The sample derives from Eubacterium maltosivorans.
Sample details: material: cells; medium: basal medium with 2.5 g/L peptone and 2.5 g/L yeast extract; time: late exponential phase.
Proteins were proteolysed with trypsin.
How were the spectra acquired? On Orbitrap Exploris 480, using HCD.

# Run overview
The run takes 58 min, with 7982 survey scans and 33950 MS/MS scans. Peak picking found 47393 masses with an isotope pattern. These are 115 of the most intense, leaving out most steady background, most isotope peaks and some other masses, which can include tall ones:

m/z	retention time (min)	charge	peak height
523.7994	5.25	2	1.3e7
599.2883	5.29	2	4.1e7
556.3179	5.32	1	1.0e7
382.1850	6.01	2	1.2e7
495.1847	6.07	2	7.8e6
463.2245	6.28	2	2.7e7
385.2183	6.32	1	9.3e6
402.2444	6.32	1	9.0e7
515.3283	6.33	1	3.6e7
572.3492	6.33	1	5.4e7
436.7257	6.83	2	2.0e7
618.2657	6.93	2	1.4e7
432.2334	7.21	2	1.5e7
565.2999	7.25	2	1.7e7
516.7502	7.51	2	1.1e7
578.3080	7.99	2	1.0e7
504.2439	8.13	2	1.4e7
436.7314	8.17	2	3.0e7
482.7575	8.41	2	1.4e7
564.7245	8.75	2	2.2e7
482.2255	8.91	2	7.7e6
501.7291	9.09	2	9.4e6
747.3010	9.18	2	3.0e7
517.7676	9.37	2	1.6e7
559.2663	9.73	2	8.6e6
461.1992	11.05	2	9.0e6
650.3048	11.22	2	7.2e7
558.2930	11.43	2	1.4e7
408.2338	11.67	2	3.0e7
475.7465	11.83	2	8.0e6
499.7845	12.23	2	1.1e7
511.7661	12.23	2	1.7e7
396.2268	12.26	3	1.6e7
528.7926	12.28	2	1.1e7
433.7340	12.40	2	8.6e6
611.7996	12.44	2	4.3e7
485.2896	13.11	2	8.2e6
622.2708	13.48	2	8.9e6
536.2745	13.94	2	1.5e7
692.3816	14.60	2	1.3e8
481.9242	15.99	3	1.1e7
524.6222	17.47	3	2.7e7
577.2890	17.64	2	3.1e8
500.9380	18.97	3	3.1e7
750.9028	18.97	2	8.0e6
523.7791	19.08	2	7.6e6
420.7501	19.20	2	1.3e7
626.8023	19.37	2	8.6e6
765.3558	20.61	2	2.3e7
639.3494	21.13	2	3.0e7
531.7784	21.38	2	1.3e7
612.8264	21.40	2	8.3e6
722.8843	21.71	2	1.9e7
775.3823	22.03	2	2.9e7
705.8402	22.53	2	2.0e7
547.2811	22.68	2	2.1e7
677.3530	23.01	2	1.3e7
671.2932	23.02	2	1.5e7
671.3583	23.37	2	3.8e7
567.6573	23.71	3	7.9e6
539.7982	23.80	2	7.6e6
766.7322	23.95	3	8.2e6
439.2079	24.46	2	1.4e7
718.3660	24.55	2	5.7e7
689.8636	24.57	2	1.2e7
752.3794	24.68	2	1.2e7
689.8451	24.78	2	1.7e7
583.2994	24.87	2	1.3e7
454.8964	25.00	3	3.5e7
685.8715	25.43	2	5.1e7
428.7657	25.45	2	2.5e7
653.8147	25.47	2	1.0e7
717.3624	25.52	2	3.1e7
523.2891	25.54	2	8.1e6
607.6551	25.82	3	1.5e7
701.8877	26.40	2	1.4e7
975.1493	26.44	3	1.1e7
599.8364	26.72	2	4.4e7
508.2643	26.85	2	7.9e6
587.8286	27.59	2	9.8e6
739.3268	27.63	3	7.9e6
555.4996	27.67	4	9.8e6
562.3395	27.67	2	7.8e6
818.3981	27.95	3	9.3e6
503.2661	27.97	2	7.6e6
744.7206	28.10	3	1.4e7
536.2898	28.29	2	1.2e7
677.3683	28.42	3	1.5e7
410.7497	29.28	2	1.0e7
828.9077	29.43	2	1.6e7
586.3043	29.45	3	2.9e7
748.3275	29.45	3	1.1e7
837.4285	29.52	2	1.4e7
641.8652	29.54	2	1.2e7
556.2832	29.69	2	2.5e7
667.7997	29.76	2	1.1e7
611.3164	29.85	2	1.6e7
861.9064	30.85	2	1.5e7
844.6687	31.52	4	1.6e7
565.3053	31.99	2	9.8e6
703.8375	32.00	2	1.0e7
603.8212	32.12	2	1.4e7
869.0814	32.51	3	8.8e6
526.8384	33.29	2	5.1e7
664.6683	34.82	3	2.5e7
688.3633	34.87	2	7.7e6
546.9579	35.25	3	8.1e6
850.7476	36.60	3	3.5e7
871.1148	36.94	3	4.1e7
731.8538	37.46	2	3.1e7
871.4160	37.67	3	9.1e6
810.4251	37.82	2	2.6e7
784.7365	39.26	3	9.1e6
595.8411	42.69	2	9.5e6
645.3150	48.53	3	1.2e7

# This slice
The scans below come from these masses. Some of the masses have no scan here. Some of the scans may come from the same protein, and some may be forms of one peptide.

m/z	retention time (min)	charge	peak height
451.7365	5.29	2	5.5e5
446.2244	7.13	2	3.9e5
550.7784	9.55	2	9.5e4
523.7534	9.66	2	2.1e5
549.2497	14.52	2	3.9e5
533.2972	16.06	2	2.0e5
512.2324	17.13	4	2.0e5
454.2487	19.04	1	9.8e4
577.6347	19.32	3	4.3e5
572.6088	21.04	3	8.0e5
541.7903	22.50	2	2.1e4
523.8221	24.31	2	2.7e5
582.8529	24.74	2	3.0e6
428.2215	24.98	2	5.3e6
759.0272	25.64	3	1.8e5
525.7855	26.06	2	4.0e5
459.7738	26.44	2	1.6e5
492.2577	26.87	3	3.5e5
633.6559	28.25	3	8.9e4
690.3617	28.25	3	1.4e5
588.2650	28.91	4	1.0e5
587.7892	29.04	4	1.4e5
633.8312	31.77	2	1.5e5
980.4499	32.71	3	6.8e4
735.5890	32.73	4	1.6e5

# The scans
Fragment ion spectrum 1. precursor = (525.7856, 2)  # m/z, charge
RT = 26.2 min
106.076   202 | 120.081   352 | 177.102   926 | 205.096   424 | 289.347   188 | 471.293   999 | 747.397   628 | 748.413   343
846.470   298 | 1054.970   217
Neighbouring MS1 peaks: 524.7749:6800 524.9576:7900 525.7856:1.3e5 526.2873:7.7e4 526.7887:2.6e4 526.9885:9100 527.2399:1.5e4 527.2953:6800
Sequences that fit:
1. GFVFEPQVK, probability 90%
Marked peaks:
y(4): 471.293
a(2): 177.102
y(6): 747.397
b(2): 205.096
immonium F: 120.081
y(7): 846.470

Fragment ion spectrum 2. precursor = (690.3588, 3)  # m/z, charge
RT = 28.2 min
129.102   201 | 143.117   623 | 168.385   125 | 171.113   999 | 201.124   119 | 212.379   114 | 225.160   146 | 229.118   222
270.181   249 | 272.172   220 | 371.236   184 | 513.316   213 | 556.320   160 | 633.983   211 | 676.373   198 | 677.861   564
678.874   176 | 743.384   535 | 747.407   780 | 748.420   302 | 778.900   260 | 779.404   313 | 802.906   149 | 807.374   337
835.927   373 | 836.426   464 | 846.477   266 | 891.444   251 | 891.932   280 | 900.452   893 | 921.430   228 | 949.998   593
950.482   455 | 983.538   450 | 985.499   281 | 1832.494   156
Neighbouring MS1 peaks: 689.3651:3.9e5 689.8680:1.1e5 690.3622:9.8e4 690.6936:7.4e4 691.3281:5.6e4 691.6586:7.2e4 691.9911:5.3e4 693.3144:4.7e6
Sequences that fit:
1. VAVENAMGADKHVAYAAVPR, probability 99%
Marked peaks:
b(2): 171.113
y(17)^2: 900.452
y(7): 747.407
a(2): 143.117
y(18)^2: 949.998
y(13)^2: 677.861
y(14)^2: 743.384
y(16)^2 13C: 836.426
y(9): 983.538
y(16)^2: 835.927
y(15)^2 13C: 779.404
y(19)^2: 985.499
y(17)-NH3^2: 891.932
y(8): 846.477
y(15)^2: 778.900
y(17)-H2O^2: 891.444
b(3): 270.181
int VE: 229.118
y(2): 272.172
y(5): 513.316
y(6): 676.373
y(3): 371.236
y(10)^2: 556.320
int VE-CO: 201.124

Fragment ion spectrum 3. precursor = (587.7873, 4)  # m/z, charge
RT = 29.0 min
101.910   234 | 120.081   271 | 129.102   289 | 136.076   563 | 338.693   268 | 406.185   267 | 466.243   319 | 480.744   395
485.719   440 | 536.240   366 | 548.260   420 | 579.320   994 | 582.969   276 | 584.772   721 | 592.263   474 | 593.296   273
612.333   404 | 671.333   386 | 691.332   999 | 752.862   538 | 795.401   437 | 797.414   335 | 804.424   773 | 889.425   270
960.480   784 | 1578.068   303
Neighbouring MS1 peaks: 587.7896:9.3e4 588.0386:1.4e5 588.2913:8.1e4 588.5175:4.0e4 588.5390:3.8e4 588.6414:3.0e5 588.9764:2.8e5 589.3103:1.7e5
Sequences that fit:
1. KYNLEFISANPTGPMHMGNAR, probability 90%
Marked peaks:
y(11)^2: 584.772
immonium Y: 136.076
y(9)^2: 485.719
b(6): 795.401
y(5): 548.260
y(10)^2: 536.240
immonium F: 120.081

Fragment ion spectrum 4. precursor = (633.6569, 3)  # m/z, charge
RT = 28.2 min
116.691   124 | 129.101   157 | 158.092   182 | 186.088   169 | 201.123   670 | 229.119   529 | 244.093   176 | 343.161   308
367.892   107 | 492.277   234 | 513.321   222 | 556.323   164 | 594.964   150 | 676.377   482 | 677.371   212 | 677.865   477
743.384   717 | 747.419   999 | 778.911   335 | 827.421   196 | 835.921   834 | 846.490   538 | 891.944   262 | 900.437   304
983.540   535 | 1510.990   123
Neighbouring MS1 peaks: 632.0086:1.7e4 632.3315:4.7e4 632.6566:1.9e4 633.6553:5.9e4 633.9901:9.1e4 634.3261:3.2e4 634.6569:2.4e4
Compared with scan 2, this peptide measures about 170.11 Da lighter. Recurring here: scan 2's y(8), y(9), y(10)^2, y(13)^2, y(14)^2, y(15)^2, y(16)^2 and y(17)^2.
Sequences that fit:
1. VENAMGADKHVAYAAVPR, probability 99%
Marked peaks:
y(7): 747.419
y(16)^2: 835.921
y(14)^2: 743.384
a(2): 201.123
y(8): 846.490
y(9): 983.540
b(2): 229.119
y(6): 676.377
y(13)^2: 677.865
y(15)^2: 778.911
b(3): 343.161
y(17)^2: 900.437
y(17)-NH3^2: 891.944
y(9)^2: 492.277
y(5): 513.321
y(16)-NH3^2: 827.421
y(1)-NH3: 158.092
int EN: 244.093
int NA: 186.088
y(10)^2: 556.323

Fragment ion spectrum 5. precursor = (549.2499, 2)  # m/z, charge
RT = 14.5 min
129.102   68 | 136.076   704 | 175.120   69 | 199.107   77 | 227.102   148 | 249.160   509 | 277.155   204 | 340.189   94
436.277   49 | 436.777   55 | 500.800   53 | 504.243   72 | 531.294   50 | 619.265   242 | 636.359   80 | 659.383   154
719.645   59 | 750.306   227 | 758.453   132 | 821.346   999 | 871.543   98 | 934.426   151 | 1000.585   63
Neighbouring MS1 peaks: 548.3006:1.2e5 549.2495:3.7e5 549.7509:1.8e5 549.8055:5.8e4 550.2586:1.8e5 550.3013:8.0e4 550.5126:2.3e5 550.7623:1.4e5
Sequences that fit:
1. YLAMDEAER, probability 99%
Marked peaks:
y(7): 821.346
immonium Y: 136.076
a(2): 249.160
y(5): 619.265
y(6): 750.306
b(2): 277.155
y(8): 934.426
y(4): 504.243
y(1): 175.120

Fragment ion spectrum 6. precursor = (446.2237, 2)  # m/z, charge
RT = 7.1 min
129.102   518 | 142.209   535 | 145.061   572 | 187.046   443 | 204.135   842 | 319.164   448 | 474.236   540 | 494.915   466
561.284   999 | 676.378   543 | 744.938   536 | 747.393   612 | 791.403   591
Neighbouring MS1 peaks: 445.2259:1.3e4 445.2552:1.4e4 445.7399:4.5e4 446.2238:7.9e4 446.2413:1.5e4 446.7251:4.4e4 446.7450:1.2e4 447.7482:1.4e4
Sequences that fit:
1. SGSVEIDGK, probability 99%
Marked peaks:
y(5): 561.284
y(2): 204.135
y(7): 747.393
b(2): 145.061
y(1)-H2O: 129.102
y(3): 319.164

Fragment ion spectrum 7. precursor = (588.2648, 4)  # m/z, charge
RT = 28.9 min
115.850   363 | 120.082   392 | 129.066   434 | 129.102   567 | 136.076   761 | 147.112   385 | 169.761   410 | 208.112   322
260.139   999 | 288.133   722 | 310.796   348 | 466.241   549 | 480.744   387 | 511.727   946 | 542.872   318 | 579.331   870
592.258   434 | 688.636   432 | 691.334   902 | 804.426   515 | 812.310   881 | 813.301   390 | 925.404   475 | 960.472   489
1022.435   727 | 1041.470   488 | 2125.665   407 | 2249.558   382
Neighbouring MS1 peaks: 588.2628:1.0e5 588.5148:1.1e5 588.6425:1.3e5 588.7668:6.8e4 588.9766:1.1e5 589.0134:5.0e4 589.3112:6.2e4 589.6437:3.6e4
Sequences that fit: no peptide assigned

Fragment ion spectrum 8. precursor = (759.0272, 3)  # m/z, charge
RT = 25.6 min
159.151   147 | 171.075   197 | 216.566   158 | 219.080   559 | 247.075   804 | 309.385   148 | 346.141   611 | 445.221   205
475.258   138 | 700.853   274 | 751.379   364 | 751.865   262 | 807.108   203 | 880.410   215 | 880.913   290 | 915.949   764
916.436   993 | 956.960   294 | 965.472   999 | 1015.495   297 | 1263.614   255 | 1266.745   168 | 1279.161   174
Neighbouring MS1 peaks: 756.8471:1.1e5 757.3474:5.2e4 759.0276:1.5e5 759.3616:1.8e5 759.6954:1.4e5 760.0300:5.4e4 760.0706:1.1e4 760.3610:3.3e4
Sequences that fit:
1. DMVVAEETHGEDGLGGVKFER, probability 90%
Marked peaks:
y(18)^2: 965.472
b(2): 247.075
y(17)^2: 915.949
b(3): 346.141
a(2): 219.080
y(14)^2: 751.379
y(18)-NH3^2: 956.960
y(16)^2 13C: 880.913
y(13)^2: 700.853
y(12): 1263.614
y(16)^2: 880.410

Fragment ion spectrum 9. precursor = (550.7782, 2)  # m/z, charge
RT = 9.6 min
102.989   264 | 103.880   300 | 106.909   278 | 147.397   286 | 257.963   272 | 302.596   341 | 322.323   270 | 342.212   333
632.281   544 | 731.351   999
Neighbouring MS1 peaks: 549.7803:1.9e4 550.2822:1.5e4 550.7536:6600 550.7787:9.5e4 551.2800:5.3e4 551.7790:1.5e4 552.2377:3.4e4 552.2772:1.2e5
Sequences that fit:
1. GAAGIVGCNNPK, probability 60%
Marked peaks:
y(7): 731.351
y(6): 632.281

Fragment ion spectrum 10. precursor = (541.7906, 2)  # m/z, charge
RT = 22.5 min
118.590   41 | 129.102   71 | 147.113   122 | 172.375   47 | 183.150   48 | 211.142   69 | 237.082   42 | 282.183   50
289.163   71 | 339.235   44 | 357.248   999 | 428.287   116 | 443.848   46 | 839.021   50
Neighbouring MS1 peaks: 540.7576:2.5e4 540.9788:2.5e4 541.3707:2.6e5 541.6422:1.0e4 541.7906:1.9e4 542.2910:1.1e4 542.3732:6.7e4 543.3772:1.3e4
Sequences that fit: unidentified

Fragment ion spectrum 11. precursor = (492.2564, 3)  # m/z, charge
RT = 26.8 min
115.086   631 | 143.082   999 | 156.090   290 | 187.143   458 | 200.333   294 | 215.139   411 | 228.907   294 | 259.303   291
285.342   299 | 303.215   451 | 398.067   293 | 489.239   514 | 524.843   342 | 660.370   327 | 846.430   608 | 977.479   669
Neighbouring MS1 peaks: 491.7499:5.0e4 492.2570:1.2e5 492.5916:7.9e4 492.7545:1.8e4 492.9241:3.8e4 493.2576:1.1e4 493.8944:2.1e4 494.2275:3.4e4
Sequences that fit:
1. AAELIMADIEDKR, probability 90%
Marked peaks:
b(2): 143.082
y(8): 977.479
a(2): 115.086
y(7): 846.430
y(8)^2: 489.239
y(2): 303.215
y(5): 660.370

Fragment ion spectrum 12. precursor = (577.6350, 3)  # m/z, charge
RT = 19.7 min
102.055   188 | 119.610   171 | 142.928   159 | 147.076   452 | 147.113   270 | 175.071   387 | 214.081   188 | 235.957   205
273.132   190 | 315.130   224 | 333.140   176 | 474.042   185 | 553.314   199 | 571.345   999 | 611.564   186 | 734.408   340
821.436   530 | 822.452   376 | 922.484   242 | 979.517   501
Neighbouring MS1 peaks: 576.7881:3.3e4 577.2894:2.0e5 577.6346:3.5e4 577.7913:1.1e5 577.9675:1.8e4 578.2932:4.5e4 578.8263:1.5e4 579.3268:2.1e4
Sequences that fit: unknown
Seems to contain ions of: SSGTSYPDVLK, 2+, precursor 577.29. Ions: y(1) 147.113, b(2) 175.071, b(4) 333.140, y(5) 571.345, y(6) 734.408, y(7) 821.436, y(8) 922.484

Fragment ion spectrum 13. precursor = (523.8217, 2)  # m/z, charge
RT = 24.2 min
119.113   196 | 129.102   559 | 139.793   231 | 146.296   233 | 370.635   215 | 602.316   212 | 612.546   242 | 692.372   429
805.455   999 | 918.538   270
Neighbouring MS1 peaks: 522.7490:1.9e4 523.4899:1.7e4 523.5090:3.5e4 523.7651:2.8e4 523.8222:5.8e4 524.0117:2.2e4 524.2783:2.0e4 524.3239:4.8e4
Sequences that fit:
1. KIIGAEFIR, probability 90%
Marked peaks:
y(7): 805.455
y(6): 692.372
y(8): 918.538

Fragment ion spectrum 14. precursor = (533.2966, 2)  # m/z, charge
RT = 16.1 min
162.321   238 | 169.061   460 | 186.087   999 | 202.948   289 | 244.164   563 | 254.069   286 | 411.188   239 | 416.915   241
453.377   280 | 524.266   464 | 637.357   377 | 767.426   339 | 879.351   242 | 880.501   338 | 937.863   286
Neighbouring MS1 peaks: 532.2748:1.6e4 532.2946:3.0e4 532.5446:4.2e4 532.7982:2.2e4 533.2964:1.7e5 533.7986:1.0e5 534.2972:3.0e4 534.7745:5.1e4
Sequences that fit:
1. GQLMAHALPK, probability 90%
Marked peaks:
b(2): 186.087
y(2): 244.164
b(2)-NH3: 169.061
y(7): 767.426
y(8): 880.501

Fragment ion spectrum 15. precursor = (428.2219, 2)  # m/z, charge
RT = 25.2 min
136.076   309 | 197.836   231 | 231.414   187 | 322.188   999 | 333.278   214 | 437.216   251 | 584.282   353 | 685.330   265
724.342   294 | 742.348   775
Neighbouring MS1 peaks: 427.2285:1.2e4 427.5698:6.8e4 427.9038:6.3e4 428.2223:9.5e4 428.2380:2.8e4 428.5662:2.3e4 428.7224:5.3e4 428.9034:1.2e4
Sequences that fit:
1. LGTFDFR, probability 99%
Marked peaks:
y(2): 322.188
y(6): 742.348
y(4): 584.282
y(6)-H2O: 724.342
y(5): 685.330
y(3): 437.216

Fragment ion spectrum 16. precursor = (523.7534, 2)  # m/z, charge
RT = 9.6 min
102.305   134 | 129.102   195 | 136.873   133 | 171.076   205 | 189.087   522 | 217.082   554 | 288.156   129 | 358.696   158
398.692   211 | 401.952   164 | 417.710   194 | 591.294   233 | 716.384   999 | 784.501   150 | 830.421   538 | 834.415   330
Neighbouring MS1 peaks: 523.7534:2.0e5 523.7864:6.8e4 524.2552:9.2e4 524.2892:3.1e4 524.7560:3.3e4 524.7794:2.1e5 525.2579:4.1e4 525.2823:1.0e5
Sequences that fit:
1. SENPLETEK, probability 90%
Marked peaks:
y(6): 716.384
b(2): 217.082
y(7): 830.421
a(2): 189.087
y(1)-H2O: 129.102
y(6)^2: 358.696

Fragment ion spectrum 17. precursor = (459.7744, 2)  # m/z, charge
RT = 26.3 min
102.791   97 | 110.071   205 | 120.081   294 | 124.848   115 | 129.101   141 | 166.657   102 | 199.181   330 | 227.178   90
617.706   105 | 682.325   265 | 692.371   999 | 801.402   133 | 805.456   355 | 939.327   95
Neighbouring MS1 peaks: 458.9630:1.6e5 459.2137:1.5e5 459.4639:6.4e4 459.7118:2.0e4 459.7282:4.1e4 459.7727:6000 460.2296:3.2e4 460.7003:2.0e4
Sequences that fit:
1. IIGAEFIR, probability 90%
Marked peaks:
y(6): 692.371
y(7): 805.456
a(2): 199.181
immonium F: 120.081
b(2): 227.178

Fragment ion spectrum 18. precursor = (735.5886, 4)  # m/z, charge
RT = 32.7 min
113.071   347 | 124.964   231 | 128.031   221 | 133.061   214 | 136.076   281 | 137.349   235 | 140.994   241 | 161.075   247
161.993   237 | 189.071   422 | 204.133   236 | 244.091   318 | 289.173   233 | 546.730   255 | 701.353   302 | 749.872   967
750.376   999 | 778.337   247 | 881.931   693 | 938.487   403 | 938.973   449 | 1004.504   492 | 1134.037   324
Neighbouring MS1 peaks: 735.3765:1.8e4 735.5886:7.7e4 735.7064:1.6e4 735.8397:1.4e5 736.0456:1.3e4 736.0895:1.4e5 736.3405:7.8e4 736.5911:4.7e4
Sequences that fit:
1. GMIDQEDGSMITYPHYWESRLPEGK, probability 90%
Marked peaks:
y(12)^2 13C: 750.376
y(12)^2: 749.872
y(14)^2: 881.931
b(2): 189.071
y(15)^2: 938.487
y(11)^2: 701.353
immonium Y: 136.076
a(2): 161.075
y(2): 204.133

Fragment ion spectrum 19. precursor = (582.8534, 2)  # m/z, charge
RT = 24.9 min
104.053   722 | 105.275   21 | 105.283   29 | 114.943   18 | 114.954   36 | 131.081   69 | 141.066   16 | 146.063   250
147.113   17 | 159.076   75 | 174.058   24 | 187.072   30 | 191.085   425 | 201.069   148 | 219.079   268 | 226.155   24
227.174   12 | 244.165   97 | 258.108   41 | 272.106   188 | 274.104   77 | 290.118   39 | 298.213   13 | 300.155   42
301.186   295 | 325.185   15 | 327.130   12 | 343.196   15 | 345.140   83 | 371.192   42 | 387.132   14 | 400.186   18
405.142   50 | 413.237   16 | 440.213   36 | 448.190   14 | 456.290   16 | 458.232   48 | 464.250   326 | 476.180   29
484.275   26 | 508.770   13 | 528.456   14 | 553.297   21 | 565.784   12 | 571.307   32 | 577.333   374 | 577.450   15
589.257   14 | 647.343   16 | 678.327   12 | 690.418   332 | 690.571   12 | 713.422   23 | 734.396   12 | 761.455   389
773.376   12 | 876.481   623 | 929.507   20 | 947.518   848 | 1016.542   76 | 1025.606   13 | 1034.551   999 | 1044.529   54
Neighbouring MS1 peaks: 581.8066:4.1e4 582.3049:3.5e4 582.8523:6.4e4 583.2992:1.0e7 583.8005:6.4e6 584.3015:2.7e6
Sequences that fit: no peptide assigned
Seems to contain ions of: MSADAILYGPK, 2+, precursor 583.30. Ions: y(1) 147.113, b(2) 219.079, y(2) 244.165, b(3) 290.118, y(3) 301.186, b(4) 405.142, y(4) 464.250, b(5) 476.180, y(5) 577.333, y(6) 690.418, y(7) 761.455, y(8) 876.481, y(9) 947.518, y(10) 1034.551

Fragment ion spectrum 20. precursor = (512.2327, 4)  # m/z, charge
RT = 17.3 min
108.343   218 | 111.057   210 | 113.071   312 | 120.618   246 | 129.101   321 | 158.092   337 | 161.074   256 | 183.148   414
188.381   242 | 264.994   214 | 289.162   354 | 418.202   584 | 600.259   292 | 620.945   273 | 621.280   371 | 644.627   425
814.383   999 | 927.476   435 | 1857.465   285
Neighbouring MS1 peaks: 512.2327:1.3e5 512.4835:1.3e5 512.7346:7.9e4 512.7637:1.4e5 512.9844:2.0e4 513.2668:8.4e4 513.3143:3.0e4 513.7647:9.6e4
Sequences that fit: not identified

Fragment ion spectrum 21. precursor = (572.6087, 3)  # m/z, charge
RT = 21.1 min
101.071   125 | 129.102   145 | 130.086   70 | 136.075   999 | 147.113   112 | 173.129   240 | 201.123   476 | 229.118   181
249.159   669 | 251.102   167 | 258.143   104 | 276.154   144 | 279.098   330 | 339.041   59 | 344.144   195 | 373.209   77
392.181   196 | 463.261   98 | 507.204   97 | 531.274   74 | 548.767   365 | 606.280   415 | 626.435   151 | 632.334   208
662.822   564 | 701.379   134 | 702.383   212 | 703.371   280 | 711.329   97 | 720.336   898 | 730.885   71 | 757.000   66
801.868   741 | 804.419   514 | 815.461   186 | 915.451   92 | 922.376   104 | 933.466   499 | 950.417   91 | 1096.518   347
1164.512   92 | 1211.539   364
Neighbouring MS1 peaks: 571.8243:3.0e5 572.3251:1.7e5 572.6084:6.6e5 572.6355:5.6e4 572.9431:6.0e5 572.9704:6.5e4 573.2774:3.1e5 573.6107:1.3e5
Sequences that fit:
1. IYDIDYETAAREEK, probability 99%
Marked peaks:
immonium Y: 136.075
y(12)^2: 720.336
y(13)^2: 801.868
a(2): 249.159
y(11)^2: 662.822
y(7): 804.419
y(8): 933.466
int DI-CO: 201.123
y(10)^2: 606.280
y(9)^2: 548.767
y(9): 1096.518
int YD: 279.098
y(6): 703.371
y(5): 632.334
b(3): 392.181
int DID: 344.144
int DI: 229.118
int YD-CO: 251.102
y(1)-H2O: 129.102
y(2): 276.154
y(1): 147.113
y(2)-H2O: 258.143
y(12)-H2O^2: 711.329
y(8)-H2O: 915.451
y(1)-NH3: 130.086

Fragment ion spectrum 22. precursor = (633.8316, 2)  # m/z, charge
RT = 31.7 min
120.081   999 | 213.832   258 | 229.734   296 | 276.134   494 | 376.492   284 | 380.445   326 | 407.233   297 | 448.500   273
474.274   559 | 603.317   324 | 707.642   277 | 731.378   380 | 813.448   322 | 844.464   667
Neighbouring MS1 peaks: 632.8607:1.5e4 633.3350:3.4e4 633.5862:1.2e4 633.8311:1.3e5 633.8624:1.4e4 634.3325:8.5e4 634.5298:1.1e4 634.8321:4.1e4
Sequences that fit:
1. GAFFLQEPVMK, probability 99%
Marked peaks:
immonium F: 120.081
y(7): 844.464
y(4): 474.274
b(3): 276.134
y(6): 731.378
y(5): 603.317

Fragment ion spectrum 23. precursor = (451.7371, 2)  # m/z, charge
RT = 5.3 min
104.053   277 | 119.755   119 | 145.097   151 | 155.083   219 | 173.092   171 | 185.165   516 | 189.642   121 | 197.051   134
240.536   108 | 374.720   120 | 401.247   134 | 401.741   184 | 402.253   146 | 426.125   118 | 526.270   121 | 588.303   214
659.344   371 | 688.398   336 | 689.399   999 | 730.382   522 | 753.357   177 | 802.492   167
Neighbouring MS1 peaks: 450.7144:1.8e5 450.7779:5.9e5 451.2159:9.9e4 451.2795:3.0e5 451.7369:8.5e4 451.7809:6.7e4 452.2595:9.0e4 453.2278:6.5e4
Sequences that fit:
1. ATAADGQIR, probability 90%
Marked peaks:
y(7): 730.382
y(6): 659.344
b(2)-H2O: 155.083
y(5): 588.303
b(2): 173.092
a(2): 145.097

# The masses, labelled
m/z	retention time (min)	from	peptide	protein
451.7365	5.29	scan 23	ATAADGQIR	hslO
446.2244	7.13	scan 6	SGSVEIDGK	Homocysteine biosynthesis enzyme sulfur-incorporation domain-containing protein (A0A4P9CE27)
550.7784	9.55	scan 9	GAAGIVGCNNPK (uncertain)	cooS, if the peptide is right
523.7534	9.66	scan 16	SENPLETEK	hslO
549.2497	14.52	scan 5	YLAMDEAER	argS
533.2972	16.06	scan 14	GQLMAHALPK	fabD
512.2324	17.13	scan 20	unassigned	-
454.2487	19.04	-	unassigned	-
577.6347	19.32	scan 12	unassigned	-
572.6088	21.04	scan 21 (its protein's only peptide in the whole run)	IYDIDYETAAREEK	Adenylosuccinate lyase (A0A4P9C7A2) (rests on one peptide)
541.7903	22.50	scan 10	unassigned	-
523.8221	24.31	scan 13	KIIGAEFIR	GMP synthase (glutamine-hydrolyzing) (A0A4V1GM36)
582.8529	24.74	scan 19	unassigned	-
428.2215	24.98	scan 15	LGTFDFR	lpdA
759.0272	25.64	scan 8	DMVVAEETHGEDGLGGVKFER	Nucleoside hydrolase (A0A4P9C732)
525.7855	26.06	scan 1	GFVFEPQVK	hslO
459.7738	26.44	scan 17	IIGAEFIR	GMP synthase (glutamine-hydrolyzing) (A0A4V1GM36)
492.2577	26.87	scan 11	AAELIMADIEDKR	cooS
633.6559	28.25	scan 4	VENAMGADKHVAYAAVPR	lpdA
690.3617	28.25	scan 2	VAVENAMGADKHVAYAAVPR	lpdA
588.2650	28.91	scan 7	unassigned	-
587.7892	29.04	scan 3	KYNLEFISANPTGPMHMGNAR	argS
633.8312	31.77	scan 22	GAFFLQEPVMK	Homocysteine biosynthesis enzyme sulfur-incorporation domain-containing protein (A0A4P9CE27)
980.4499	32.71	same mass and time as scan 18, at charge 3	GMIDQEDGSMITYPHYWESRLPEGK	Glycerol-3-phosphate dehydrogenase (A0A4V1GLH9)
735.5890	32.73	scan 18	GMIDQEDGSMITYPHYWESRLPEGK	Glycerol-3-phosphate dehydrogenase (A0A4V1GLH9)

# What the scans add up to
- Scans 1, 16 and 23: 3 peptides of 33 kDa chaperonin (hslO, A0A4P9C9L7). These scans cover residues 8-16 and 89-106 of its 301 residues.
- Scans 2, 4 and 15: 3 peptides of Dihydrolipoyl dehydrogenase (lpdA, A0A4P9CBA1). These scans cover residues 322-341 and 368-374 of its 457 residues.
- Scans 3 and 5: 2 peptides of Arginine--tRNA ligase (argS, A0A4P9CDE5). These scans cover residues 128-148 and 231-239 of its 564 residues.
- Scans 6 and 22: 2 peptides of Homocysteine biosynthesis enzyme sulfur-incorporation domain-containing protein (CPZ25_018535, A0A4P9CE27). These scans cover residues 323-331 and 358-368 of its 386 residues.
- Scans 13 and 17: 2 peptides of GMP synthase (glutamine-hydrolyzing) (CPZ25_011430, A0A4V1GM36). These scans cover residues 222-230 of its 435 residues.